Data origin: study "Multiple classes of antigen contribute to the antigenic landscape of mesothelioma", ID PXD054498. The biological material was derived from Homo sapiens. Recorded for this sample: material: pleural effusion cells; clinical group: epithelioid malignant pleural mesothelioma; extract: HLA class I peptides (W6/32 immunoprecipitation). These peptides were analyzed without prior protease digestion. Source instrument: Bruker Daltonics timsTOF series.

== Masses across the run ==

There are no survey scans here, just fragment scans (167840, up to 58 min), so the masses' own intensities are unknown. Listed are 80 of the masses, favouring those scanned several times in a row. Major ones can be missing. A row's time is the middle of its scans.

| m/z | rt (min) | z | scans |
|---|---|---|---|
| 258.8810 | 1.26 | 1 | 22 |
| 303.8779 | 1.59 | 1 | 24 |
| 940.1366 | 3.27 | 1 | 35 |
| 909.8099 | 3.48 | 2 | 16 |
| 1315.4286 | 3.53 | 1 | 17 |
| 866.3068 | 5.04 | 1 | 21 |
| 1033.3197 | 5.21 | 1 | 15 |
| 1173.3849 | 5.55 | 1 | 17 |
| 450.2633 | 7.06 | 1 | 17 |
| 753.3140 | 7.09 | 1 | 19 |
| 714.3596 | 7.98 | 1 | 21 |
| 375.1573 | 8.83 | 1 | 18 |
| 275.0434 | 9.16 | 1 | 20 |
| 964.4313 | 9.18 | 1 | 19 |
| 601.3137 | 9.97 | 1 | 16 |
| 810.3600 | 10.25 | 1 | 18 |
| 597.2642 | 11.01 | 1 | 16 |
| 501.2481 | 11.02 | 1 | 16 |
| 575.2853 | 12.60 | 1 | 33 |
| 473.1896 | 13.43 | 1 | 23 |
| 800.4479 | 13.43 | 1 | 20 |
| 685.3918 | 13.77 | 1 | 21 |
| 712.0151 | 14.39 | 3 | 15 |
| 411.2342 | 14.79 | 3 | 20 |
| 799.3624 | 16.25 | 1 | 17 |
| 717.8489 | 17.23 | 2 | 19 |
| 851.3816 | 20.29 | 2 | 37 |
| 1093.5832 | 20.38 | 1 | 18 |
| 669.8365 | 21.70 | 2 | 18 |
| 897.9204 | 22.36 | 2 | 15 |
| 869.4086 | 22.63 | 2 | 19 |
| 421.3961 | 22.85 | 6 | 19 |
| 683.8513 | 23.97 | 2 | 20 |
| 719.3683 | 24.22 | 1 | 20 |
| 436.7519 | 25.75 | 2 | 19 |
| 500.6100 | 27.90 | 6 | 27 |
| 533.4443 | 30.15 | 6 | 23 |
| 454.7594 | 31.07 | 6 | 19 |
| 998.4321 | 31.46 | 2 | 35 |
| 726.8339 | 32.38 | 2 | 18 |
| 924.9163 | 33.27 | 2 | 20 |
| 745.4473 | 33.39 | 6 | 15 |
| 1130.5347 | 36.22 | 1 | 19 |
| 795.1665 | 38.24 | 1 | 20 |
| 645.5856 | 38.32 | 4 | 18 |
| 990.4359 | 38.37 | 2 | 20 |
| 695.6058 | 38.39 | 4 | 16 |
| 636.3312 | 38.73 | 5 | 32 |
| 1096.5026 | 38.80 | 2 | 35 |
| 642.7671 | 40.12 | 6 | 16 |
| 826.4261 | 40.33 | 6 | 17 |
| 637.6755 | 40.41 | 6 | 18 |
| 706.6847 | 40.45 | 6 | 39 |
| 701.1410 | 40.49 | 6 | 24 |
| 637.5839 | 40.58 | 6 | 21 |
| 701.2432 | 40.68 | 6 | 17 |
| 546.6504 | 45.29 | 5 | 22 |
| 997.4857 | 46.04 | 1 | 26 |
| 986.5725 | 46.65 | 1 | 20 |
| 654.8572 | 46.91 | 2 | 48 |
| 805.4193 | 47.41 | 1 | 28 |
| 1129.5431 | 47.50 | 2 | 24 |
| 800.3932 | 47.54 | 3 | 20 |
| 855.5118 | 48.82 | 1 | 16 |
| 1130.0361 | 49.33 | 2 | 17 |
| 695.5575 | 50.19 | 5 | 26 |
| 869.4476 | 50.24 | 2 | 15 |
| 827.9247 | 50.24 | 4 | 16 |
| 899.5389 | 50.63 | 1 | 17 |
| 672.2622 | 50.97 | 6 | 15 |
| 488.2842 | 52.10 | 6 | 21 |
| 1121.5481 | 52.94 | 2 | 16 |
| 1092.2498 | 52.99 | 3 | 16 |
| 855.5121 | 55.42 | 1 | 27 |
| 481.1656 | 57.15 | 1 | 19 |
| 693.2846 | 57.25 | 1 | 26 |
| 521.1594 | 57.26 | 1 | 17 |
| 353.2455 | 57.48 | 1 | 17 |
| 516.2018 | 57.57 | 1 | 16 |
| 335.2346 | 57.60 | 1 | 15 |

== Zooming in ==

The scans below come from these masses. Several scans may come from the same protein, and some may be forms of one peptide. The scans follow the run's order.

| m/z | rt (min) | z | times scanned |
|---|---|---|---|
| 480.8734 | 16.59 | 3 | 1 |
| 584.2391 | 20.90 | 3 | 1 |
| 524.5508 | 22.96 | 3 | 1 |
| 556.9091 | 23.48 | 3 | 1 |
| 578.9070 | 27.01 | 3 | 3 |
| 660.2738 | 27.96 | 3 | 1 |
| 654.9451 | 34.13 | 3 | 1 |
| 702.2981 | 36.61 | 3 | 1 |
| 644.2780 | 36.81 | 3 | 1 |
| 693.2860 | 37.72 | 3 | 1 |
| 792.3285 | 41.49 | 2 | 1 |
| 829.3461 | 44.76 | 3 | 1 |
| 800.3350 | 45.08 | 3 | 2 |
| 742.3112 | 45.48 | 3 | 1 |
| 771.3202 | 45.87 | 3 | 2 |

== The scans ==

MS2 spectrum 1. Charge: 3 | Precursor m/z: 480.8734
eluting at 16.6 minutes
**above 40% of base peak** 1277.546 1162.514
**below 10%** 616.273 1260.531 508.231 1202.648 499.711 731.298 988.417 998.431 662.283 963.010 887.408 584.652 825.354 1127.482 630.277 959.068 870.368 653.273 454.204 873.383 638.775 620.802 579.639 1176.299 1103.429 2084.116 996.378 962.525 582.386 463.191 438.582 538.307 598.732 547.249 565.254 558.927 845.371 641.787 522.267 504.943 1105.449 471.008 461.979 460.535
Proposed peptides: {"YDFQRDYYDR": "firm"}
Protein: Heterogeneous nuclear ribonucleoproteins C1/C2 (HNRNPC, P07910)
Peaks accounted for:
| m/z | ion |
|---|---|
| 499.711 | y7-NH3^2 |
| 508.231 | y7^2 |
| 616.273 | y4 |
| 630.277 | y9-H2O^2 |
| 731.298 | y5 |
| 825.354 | b6 |
| 870.368 | y6-NH3 |
| 887.408 | y6 |
| 988.417 | b7 |
| 998.431 | y7-NH3 |
| 1162.514 | y8 |
| 1260.531 | y9-NH3 |
| 1277.546 | y9 |

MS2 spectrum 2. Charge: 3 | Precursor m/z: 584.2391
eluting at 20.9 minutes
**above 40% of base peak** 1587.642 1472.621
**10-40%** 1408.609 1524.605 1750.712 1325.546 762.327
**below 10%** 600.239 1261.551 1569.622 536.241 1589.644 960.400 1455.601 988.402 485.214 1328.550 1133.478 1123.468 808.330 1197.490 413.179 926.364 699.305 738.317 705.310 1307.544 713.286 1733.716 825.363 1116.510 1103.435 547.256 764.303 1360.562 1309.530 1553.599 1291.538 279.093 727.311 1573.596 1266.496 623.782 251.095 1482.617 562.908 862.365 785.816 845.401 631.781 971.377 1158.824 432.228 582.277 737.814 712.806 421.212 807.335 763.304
Against scan 1, the neutral mass is about 310.10 Da heavier. The peaks in common include scan 1's b7. Moved by the same mass: scan 1's y4 to 926.364 (y6 here), y6 to 1197.490 (y8 here), y8 to 1472.621 (y10 here), y9 to 1587.642 (y11 here).
Proposed peptides: {"YDFQRDYYDRM(ox)Y": "firm"}
Protein: Heterogeneous nuclear ribonucleoproteins C1/C2 (HNRNPC, P07910)
Peaks accounted for:
| m/z | ion |
|---|---|
| 279.093 | b2 |
| 413.179 | b6^2 |
| 421.212 | y3-CH4SO |
| 432.228 | int. FQR |
| 485.214 | y3 |
| 536.241 | y4-CH4SO |
| 547.256 | int. DFQR |
| 562.908 | precursor-CH4SO^3 |
| 600.239 | y4 |
| 699.305 | y5-CH4SO |
| 763.304 | y5 |
| 785.816 | y11-NH3^2 |
| 807.335 | b6-H2O |
| 808.330 | b6-NH3 |
| 862.365 | y6-CH4SO |
| 926.364 | y6 |
| 960.400 | a7 |
| 971.377 | b7-NH3 |
| 988.402 | b7 |
| 1133.478 | y8-CH4SO |
| 1197.490 | y8 |
| 1261.551 | y9-CH4SO |
| 1266.496 | b9 |
| 1307.544 | y9-H2O |
| 1325.546 | y9 |
| 1408.609 | y10-CH4SO |
| 1455.601 | y10-NH3 |
| 1472.621 | y10 |
| 1569.622 | b11 |
| 1587.642 | y11 |
| 1750.712 | precursor |

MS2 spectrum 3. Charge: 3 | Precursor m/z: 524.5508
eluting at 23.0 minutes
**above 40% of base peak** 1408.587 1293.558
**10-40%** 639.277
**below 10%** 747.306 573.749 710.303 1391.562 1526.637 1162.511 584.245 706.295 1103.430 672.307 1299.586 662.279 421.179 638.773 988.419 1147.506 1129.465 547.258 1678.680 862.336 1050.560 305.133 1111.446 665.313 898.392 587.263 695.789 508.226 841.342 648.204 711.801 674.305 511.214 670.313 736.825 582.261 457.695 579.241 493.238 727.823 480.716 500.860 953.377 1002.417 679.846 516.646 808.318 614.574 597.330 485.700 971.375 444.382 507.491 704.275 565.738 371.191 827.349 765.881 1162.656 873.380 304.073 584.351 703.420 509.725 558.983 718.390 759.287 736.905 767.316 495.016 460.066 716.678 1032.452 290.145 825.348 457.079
Against scan 1, this peptide measures about 131.03 Da heavier. Shared peaks include that scan's b6 and b7. Moved by the same mass, divided by the ion's charge: scan 1's y4 to 747.306 (y5 here), y5 to 862.336 (y6 here), y7^2 to 573.749 (y8^2 here), y8 to 1293.558 (y9 here), y9 to 1408.587 (y10 here).
Proposed peptides: {"YDFQRDYYDRM": "firm"}
Protein: Heterogeneous nuclear ribonucleoproteins C1/C2 (HNRNPC, P07910)
Peaks accounted for:
| m/z | ion |
|---|---|
| 421.179 | y3 |
| 485.700 | b7-H2O^2 |
| 509.725 | y7^2 |
| 547.258 | int. DFQR |
| 573.749 | y8^2 |
| 584.245 | y4 |
| 638.773 | y9-NH3^2 |
| 695.789 | y10-H2O^2 |
| 711.801 | b10^2 |
| 747.306 | y5 |
| 808.318 | b6-NH3 |
| 825.348 | b6 |
| 862.336 | y6 |
| 971.375 | b7-NH3 |
| 988.419 | b7 |
| 1129.465 | y8-NH3 |
| 1293.558 | y9 |
| 1391.562 | y10-NH3 |
| 1408.587 | y10 |

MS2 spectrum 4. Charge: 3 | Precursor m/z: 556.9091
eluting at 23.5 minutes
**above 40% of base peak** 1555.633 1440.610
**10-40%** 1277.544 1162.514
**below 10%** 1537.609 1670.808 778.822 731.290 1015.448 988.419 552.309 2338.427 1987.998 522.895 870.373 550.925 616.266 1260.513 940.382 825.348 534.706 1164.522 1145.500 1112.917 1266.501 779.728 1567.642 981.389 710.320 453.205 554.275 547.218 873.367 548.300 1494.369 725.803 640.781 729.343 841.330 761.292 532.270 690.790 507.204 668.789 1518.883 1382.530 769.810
Compared with scan 1, the neutral mass is about 228.11 Da heavier. Recurring here: that scan's y4, y5, y8 and y9.
Proposed peptides: {"LDYDFQRDYYDR": "firm"}
Protein: Heterogeneous nuclear ribonucleoproteins C1/C2 (HNRNPC, P07910)
Peaks accounted for:
| m/z | ion |
|---|---|
| 453.205 | y3 |
| 507.204 | b4 |
| 616.266 | y4 |
| 731.290 | y5 |
| 769.810 | y11-NH3^2 |
| 870.373 | y6-NH3 |
| 1015.448 | y7 |
| 1145.500 | y8-NH3 |
| 1162.514 | y8 |
| 1260.513 | y9-NH3 |
| 1277.544 | y9 |
| 1440.610 | y10 |
| 1537.609 | y11-H2O |
| 1555.633 | y11 |

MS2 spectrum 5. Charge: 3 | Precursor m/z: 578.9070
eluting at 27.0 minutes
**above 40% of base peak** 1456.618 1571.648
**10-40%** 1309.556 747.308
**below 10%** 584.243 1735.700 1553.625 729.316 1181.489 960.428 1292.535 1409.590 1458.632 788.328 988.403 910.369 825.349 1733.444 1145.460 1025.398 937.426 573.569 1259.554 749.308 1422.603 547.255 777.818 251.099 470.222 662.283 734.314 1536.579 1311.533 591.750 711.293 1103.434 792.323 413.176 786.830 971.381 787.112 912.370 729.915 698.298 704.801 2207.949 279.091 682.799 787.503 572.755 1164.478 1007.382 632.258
Against scan 2, this peptide measures about 16.00 Da lighter. Shared peaks include that scan's b2, b6^2 and b7. Shifted by that mass: that scan's b11 to 1553.625, y4 to 584.243, y5 to 747.308, y6 to 910.369, y8 to 1181.489.
Proposed peptides: {"YDFQRDYYDRMY": "firm"}
Protein: Heterogeneous nuclear ribonucleoproteins C1/C2 (HNRNPC, P07910)
Peaks accounted for:
| m/z | ion |
|---|---|
| 251.099 | a2 |
| 279.091 | b2 |
| 413.176 | b6^2 |
| 547.255 | int. DFQR |
| 584.243 | y4 |
| 747.308 | y5 |
| 777.818 | y11-NH3^2 |
| 825.349 | b6 |
| 910.369 | y6 |
| 971.381 | b7-NH3 |
| 988.403 | b7 |
| 1007.382 | y7-H2O |
| 1025.398 | y7 |
| 1164.478 | y8-NH3 |
| 1181.489 | y8 |
| 1292.535 | y9-NH3 |
| 1309.556 | y9 |
| 1422.603 | b10 |
| 1456.618 | y10 |
| 1536.579 | b11-NH3 |
| 1553.625 | b11 |
| 1571.648 | y11 |

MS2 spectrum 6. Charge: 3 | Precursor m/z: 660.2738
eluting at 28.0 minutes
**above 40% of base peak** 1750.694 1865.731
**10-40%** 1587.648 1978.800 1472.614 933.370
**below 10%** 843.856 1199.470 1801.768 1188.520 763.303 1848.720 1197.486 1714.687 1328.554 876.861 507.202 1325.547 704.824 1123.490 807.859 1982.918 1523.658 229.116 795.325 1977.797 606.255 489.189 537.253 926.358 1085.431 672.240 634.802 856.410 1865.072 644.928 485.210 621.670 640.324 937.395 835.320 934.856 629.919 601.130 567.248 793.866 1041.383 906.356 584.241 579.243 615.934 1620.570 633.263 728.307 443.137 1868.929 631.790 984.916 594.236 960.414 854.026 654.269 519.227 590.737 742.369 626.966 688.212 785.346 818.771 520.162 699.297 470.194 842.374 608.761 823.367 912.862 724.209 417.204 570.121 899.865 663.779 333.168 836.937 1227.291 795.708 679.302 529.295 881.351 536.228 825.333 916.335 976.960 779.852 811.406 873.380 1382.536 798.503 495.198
Compared with scan 2, this peptide measures about 228.10 Da heavier. The peaks in common include that scan's y3, y5, y6, y8, y9, y10 and y11. Moved by the same mass: scan 2's b2 to 507.202 (b4 here).
Proposed peptides: {"LDYDFQRDYYDRM(ox)Y": "firm"}
Protein: Heterogeneous nuclear ribonucleoproteins C1/C2 (HNRNPC, P07910)
Peaks accounted for:
| m/z | ion |
|---|---|
| 229.116 | b2 |
| 485.210 | y3 |
| 489.189 | b4-H2O |
| 507.202 | b4 |
| 584.241 | y12^3 |
| 590.737 | y8-NH3^2 |
| 608.761 | b9^2 |
| 654.269 | b5 |
| 699.297 | y5-CH4SO |
| 728.307 | y10-NH3^2 |
| 763.303 | y5 |
| 926.358 | y6 |
| 933.370 | y13^2 |
| 1041.383 | y7 |
| 1197.486 | y8 |
| 1199.470 | b9-NH3 |
| 1325.547 | y9 |
| 1472.614 | y10 |
| 1523.658 | y11-CH4SO |
| 1587.648 | y11 |
| 1750.694 | y12 |
| 1848.720 | y13-NH3 |
| 1865.731 | y13 |
| 1978.800 | precursor |

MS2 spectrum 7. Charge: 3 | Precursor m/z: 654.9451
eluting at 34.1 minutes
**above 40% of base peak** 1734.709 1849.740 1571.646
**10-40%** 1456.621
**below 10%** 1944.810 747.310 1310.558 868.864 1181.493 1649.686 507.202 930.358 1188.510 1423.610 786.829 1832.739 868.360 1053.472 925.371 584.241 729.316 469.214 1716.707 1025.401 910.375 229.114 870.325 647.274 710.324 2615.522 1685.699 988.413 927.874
Against scan 6, the neutral mass is about 15.99 Da lighter. Recurring here: that scan's b2 and b4. Shifted by that mass: that scan's y3 to 469.214, y5 to 747.310, y6 to 910.375, y7 to 1025.401, y8 to 1181.493.
Proposed peptides: {"LDYDFQRDYYDRMY": "firm"}
Protein: Heterogeneous nuclear ribonucleoproteins C1/C2 (HNRNPC, P07910)
Peaks accounted for:
| m/z | ion |
|---|---|
| 229.114 | b2 |
| 469.214 | y3 |
| 507.202 | b4 |
| 584.241 | y4 |
| 729.316 | y5-H2O |
| 747.310 | y5 |
| 910.375 | y6 |
| 925.371 | y13^2 |
| 1025.401 | y7 |
| 1053.472 | b8 |
| 1181.493 | y8 |
| 1456.621 | y10 |
| 1571.646 | y11 |
| 1716.707 | y12-H2O |
| 1734.709 | y12 |
| 1832.739 | y13-NH3 |
| 1849.740 | y13 |

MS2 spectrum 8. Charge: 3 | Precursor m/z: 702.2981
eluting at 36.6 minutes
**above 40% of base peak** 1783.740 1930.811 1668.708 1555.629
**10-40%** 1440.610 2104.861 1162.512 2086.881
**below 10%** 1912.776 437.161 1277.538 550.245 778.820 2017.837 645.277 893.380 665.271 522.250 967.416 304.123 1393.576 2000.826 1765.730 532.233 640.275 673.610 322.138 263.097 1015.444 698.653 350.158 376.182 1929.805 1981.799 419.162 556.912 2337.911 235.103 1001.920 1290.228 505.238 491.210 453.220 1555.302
Relative to scan 4, this peptide measures about 436.17 Da heavier. The peaks in common include scan 4's y7, y8, y9, y10 and y11.
Proposed peptides: {"SSFDLDYDFQRDYYDR": "firm"}
Protein: Heterogeneous nuclear ribonucleoproteins C1/C2 (HNRNPC, P07910)
Peaks accounted for:
| m/z | ion |
|---|---|
| 235.103 | int. SF |
| 263.097 | int. FD |
| 304.123 | b3-H2O |
| 322.138 | b3 |
| 376.182 | int. FDL |
| 437.161 | b4 |
| 491.210 | int. FDLD |
| 522.250 | a5 |
| 532.233 | b5-H2O |
| 550.245 | b5 |
| 665.271 | b6 |
| 1015.444 | y7 |
| 1162.512 | y8 |
| 1277.538 | y9 |
| 1440.610 | y10 |
| 1555.629 | y11 |
| 1668.708 | y12 |
| 1765.730 | y13-H2O |
| 1783.740 | y13 |
| 1912.776 | b15-H2O |
| 2000.826 | y15-NH3 |
| 2017.837 | y15 |
| 2104.861 | precursor |

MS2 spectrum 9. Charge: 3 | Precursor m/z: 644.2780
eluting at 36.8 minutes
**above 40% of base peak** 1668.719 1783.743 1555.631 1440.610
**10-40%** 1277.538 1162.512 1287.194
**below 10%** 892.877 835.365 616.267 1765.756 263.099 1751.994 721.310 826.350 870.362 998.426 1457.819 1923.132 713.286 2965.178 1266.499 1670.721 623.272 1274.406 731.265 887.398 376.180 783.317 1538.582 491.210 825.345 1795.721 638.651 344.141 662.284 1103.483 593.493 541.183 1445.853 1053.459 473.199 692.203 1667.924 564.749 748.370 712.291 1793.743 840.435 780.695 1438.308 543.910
Against scan 8, this peptide measures about 174.06 Da lighter. Recurring here: that scan's y8, y9, y10, y11, y12 and y13. Moved by the same mass: that scan's b4 to 263.099 (b2 here), b5 to 376.180 (b3 here), b6 to 491.210 (b4 here).
Proposed peptides: {"FDLDYDFQRDYYDR": "firm"}
Protein: Heterogeneous nuclear ribonucleoproteins C1/C2 (HNRNPC, P07910)
Peaks accounted for:
| m/z | ion |
|---|---|
| 263.099 | b2 |
| 344.141 | int. DLD |
| 376.180 | b3 |
| 473.199 | b4-H2O |
| 491.210 | b4 |
| 541.183 | int. DYDF |
| 616.267 | y4 |
| 712.291 | y10-NH3^2 |
| 713.286 | y5-H2O |
| 826.350 | y12-NH3^2 |
| 870.362 | y6-NH3 |
| 887.398 | y6 |
| 998.426 | y7-NH3 |
| 1162.512 | y8 |
| 1277.538 | y9 |
| 1440.610 | y10 |
| 1538.582 | y11-NH3 |
| 1555.631 | y11 |
| 1668.719 | y12 |
| 1765.756 | y13-H2O |
| 1783.743 | y13 |

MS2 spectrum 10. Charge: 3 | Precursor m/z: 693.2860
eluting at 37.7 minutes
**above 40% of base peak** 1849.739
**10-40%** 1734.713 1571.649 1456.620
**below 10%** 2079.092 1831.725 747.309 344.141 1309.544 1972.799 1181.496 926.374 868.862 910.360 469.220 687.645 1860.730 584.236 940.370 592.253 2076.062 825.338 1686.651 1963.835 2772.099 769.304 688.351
Relative to scan 7, this peptide measures about 115.02 Da heavier. The peaks in common include that scan's y3, y5, y8, y10, y11, y12 and y13. Moved by the same mass: that scan's b2 to 344.141 (b3 here).
Proposed peptides: {"DLDYDFQRDYYDRMY": "firm"}
Protein: Heterogeneous nuclear ribonucleoproteins C1/C2 (HNRNPC, P07910)
Peaks accounted for:
| m/z | ion |
|---|---|
| 344.141 | b3 |
| 469.220 | y3 |
| 747.309 | y5 |
| 769.304 | b6 |
| 940.370 | b14-NH3^2 |
| 1181.496 | y8 |
| 1309.544 | y9 |
| 1456.620 | y10 |
| 1571.649 | y11 |
| 1734.713 | y12 |
| 1831.725 | y13-H2O |
| 1849.739 | y13 |

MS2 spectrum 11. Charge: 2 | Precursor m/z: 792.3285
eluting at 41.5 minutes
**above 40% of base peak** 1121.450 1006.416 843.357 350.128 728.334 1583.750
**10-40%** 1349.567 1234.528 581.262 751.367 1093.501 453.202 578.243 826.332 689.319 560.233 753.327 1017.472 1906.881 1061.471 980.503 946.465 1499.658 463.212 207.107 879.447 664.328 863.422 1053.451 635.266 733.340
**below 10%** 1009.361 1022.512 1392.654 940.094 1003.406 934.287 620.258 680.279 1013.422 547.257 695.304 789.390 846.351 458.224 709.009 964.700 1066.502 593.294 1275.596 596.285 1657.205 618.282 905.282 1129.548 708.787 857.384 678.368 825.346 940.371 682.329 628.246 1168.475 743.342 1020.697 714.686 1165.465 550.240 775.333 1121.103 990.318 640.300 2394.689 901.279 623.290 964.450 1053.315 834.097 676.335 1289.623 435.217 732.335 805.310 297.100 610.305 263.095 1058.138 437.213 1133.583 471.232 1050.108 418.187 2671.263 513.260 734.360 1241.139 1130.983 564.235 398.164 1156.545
Proposed peptides: {"SFDLDYDFQRDY": "firm"}
Protein: Heterogeneous nuclear ribonucleoproteins C1/C2 (HNRNPC, P07910)
Peaks accounted for:
| m/z | ion |
|---|---|
| 207.107 | a2 |
| 297.100 | y2 |
| 350.128 | b3 |
| 435.217 | a4 |
| 453.202 | y3 |
| 463.212 | b4 |
| 547.257 | int. DFQR |
| 550.240 | a5 |
| 560.233 | b5-H2O |
| 564.235 | y4-NH3 |
| 578.243 | b5 |
| 581.262 | y4 |
| 635.266 | b10-H2O^2 |
| 728.334 | y5 |
| 825.346 | y6-H2O |
| 826.332 | y6-NH3 |
| 843.357 | y6 |
| 1003.406 | b8 |
| 1006.416 | y7 |
| 1121.450 | y8 |
| 1234.528 | y9 |
| 1349.567 | y10 |

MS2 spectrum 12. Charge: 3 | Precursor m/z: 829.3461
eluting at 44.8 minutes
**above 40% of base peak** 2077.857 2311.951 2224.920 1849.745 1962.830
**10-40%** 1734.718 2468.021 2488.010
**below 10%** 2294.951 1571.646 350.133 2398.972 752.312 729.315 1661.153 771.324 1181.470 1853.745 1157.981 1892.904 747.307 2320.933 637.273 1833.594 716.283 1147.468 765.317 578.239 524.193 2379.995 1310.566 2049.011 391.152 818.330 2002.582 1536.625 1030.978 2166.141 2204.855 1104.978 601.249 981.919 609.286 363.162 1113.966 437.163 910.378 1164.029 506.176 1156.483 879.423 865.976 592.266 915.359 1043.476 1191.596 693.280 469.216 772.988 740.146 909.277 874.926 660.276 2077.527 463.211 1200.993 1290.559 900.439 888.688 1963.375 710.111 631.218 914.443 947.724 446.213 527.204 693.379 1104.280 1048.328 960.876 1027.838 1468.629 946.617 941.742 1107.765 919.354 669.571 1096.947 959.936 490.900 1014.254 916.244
Against scan 10, the neutral mass is about 408.18 Da heavier. Recurring here: that scan's y3, y5, y8, y11, y12 and y13. Moved by the same mass: scan 10's b3 to 752.312 (b7 here).
Proposed peptides: {"SSSFDLDYDFQRDYYDRMY": "firm"}
Protein: Heterogeneous nuclear ribonucleoproteins C1/C2 (HNRNPC, P07910)
Peaks accounted for:
| m/z | ion |
|---|---|
| 350.133 | int. SFD |
| 391.152 | b4-H2O |
| 437.163 | int. SSFD |
| 463.211 | int. SFDL |
| 469.216 | y3 |
| 506.176 | b5-H2O |
| 524.193 | b5 |
| 609.286 | a6 |
| 637.273 | b6 |
| 729.315 | y5-H2O |
| 747.307 | y5 |
| 752.312 | b7 |
| 771.324 | y17^3 |
| 910.378 | y6 |
| 915.359 | b8 |
| 981.919 | y14^2 |
| 1147.468 | y17-H2O^2 |
| 1156.483 | y17^2 |
| 1181.470 | y8 |
| 1571.646 | y11 |
| 1734.718 | y12 |
| 1849.745 | y13 |
| 1962.830 | y14 |
| 2077.857 | y15 |
| 2224.920 | y16 |
| 2294.951 | y17-NH3 |
| 2311.951 | y17 |
| 2398.972 | y18 |

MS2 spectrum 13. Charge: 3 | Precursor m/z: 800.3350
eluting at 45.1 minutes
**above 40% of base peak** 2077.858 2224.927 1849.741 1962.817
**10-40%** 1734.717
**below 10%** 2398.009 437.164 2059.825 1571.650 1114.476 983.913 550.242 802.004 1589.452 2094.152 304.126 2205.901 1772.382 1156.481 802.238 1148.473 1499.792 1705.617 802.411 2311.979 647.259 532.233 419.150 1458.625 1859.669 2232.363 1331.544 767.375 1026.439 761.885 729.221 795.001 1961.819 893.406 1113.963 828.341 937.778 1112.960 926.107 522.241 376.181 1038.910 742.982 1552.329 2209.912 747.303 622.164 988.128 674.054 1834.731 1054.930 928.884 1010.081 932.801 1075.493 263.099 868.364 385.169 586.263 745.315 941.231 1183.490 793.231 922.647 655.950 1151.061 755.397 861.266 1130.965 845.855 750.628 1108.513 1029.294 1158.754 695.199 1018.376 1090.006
Against scan 12, this peptide measures about 87.03 Da lighter. Shared peaks include scan 12's y11, y12, y13, y14, y15, y16, y17 and y17^2. Shifted by that mass: scan 12's b5 to 437.164 (b4 here), b6 to 550.242 (b5 here), b8 to 828.341 (b7 here).
Proposed peptides: {"SSFDLDYDFQRDYYDRMY": "firm"}
Protein: Heterogeneous nuclear ribonucleoproteins C1/C2 (HNRNPC, P07910)
Peaks accounted for:
| m/z | ion |
|---|---|
| 263.099 | int. FD |
| 304.126 | b3-H2O |
| 376.181 | int. FDL |
| 419.150 | b4-H2O |
| 437.164 | b4 |
| 532.233 | b5-H2O |
| 550.242 | b5 |
| 647.259 | b6-H2O |
| 745.315 | b12^2 |
| 747.303 | y5 |
| 828.341 | b7 |
| 1112.960 | y16^2 |
| 1156.481 | y17^2 |
| 1571.650 | y11 |
| 1734.717 | y12 |
| 1849.741 | y13 |
| 1962.817 | y14 |
| 2059.825 | y15-H2O |
| 2077.858 | y15 |
| 2224.927 | y16 |
| 2311.979 | y17 |

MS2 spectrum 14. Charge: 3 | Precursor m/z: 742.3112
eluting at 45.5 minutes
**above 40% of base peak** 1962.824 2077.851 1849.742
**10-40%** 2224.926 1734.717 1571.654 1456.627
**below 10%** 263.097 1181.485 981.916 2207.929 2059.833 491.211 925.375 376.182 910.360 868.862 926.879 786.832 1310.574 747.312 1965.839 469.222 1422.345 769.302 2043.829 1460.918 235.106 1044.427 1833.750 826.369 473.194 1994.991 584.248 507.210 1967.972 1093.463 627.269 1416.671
Compared with scan 10, this peptide measures about 147.08 Da heavier. Shared peaks include that scan's y3, y5, y10, y11, y12 and y13. Moved by the same mass: that scan's b3 to 491.211 (b4 here).
Proposed peptides: {"FDLDYDFQRDYYDRMY": "firm"}
Protein: Heterogeneous nuclear ribonucleoproteins C1/C2 (HNRNPC, P07910)
Peaks accounted for:
| m/z | ion |
|---|---|
| 235.106 | int. DF-CO |
| 263.097 | int. DF |
| 376.182 | b3 |
| 469.222 | y3 |
| 491.211 | b4 |
| 507.210 | int. DLDY |
| 584.248 | y4 |
| 747.312 | y5 |
| 769.302 | b6 |
| 925.375 | y13^2 |
| 981.916 | y14^2 |
| 1044.427 | b8 |
| 1456.627 | y10 |
| 1571.654 | y11 |
| 1734.717 | y12 |
| 1849.742 | y13 |
| 1962.824 | y14 |
| 2043.829 | b15 |
| 2059.833 | y15-H2O |
| 2077.851 | y15 |
| 2224.926 | precursor |

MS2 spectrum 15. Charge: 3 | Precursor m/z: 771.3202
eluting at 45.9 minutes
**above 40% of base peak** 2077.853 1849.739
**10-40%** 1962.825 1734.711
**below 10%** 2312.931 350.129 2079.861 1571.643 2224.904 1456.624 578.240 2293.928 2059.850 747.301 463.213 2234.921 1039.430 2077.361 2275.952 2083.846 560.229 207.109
Relative to scan 14, this peptide measures about 87.03 Da heavier. Shared peaks include that scan's y5, y10, y11, y12, y13, y14 and y15. Shifted by that mass: that scan's b3 to 463.213 (b4 here), b4 to 578.240 (b5 here).
Proposed peptides: {"SFDLDYDFQRDYYDRMY": "firm"}
Protein: Heterogeneous nuclear ribonucleoproteins C1/C2 (HNRNPC, P07910)
Peaks accounted for:
| m/z | ion |
|---|---|
| 207.109 | a2 |
| 350.129 | b3 |
| 463.213 | b4 |
| 560.229 | b5-H2O |
| 578.240 | b5 |
| 747.301 | y5 |
| 1039.430 | y15^2 |
| 1456.624 | y10 |
| 1571.643 | y11 |
| 1734.711 | y12 |
| 1849.739 | y13 |
| 1962.825 | y14 |
| 2059.850 | y15-H2O |
| 2077.853 | y15 |
| 2224.904 | y16 |

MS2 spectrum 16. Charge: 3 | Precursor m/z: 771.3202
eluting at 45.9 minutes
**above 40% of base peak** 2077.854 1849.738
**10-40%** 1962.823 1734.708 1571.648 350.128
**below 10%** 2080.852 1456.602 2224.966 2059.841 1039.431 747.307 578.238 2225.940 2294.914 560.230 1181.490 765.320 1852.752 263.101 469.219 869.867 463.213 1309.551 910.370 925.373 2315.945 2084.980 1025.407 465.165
The same precursor as scan 15 and at about the same time. Recurring here: that scan's y5, y10, y11, y12, y13, y14, y15 and y15^2.
Proposed peptides: {"SFDLDYDFQRDYYDRMY": "firm"}
Protein: Heterogeneous nuclear ribonucleoproteins C1/C2 (HNRNPC, P07910)
Peaks accounted for:
| m/z | ion |
|---|---|
| 263.101 | int. FD |
| 350.128 | b3 |
| 463.213 | b4 |
| 469.219 | y3 |
| 560.230 | b5-H2O |
| 578.238 | b5 |
| 747.307 | y5 |
| 765.320 | precursor-H2O^3 |
| 910.370 | y6 |
| 925.373 | y13^2 |
| 1025.407 | y7 |
| 1039.431 | y15^2 |
| 1181.490 | y8 |
| 1309.551 | y9 |
| 1456.602 | y10 |
| 1571.648 | y11 |
| 1734.708 | y12 |
| 1849.738 | y13 |
| 1962.823 | y14 |
| 2059.841 | y15-H2O |
| 2077.854 | y15 |

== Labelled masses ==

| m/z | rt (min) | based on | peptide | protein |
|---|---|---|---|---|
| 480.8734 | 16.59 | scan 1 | YDFQRDYYDR | HNRNPC |
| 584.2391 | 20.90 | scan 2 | YDFQRDYYDRM(ox)Y | HNRNPC |
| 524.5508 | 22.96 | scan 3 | YDFQRDYYDRM | HNRNPC |
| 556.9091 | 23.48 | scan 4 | LDYDFQRDYYDR | HNRNPC |
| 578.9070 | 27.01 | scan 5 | YDFQRDYYDRMY | HNRNPC |
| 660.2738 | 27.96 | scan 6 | LDYDFQRDYYDRM(ox)Y | HNRNPC |
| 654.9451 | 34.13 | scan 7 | LDYDFQRDYYDRMY | HNRNPC |
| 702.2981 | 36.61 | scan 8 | SSFDLDYDFQRDYYDR | HNRNPC |
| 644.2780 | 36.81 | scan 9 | FDLDYDFQRDYYDR | HNRNPC |
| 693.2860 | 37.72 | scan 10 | DLDYDFQRDYYDRMY | HNRNPC |
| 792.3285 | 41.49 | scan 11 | SFDLDYDFQRDY | HNRNPC |
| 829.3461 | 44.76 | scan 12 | SSSFDLDYDFQRDYYDRMY | HNRNPC |
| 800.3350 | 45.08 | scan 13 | SSFDLDYDFQRDYYDRMY | HNRNPC |
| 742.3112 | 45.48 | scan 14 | FDLDYDFQRDYYDRMY | HNRNPC |
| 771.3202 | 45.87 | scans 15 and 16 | SFDLDYDFQRDYYDRMY | HNRNPC |

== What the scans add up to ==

- Scans 1, 2, 3, 4, 5, 6, 7, 8, 9, 10, 11, 12, 13, 14, 15 and 16: 13 peptides of Heterogeneous nuclear ribonucleoproteins C1/C2 (HNRNPC, P07910). These scans cover residues 119-137 of its 306 residues.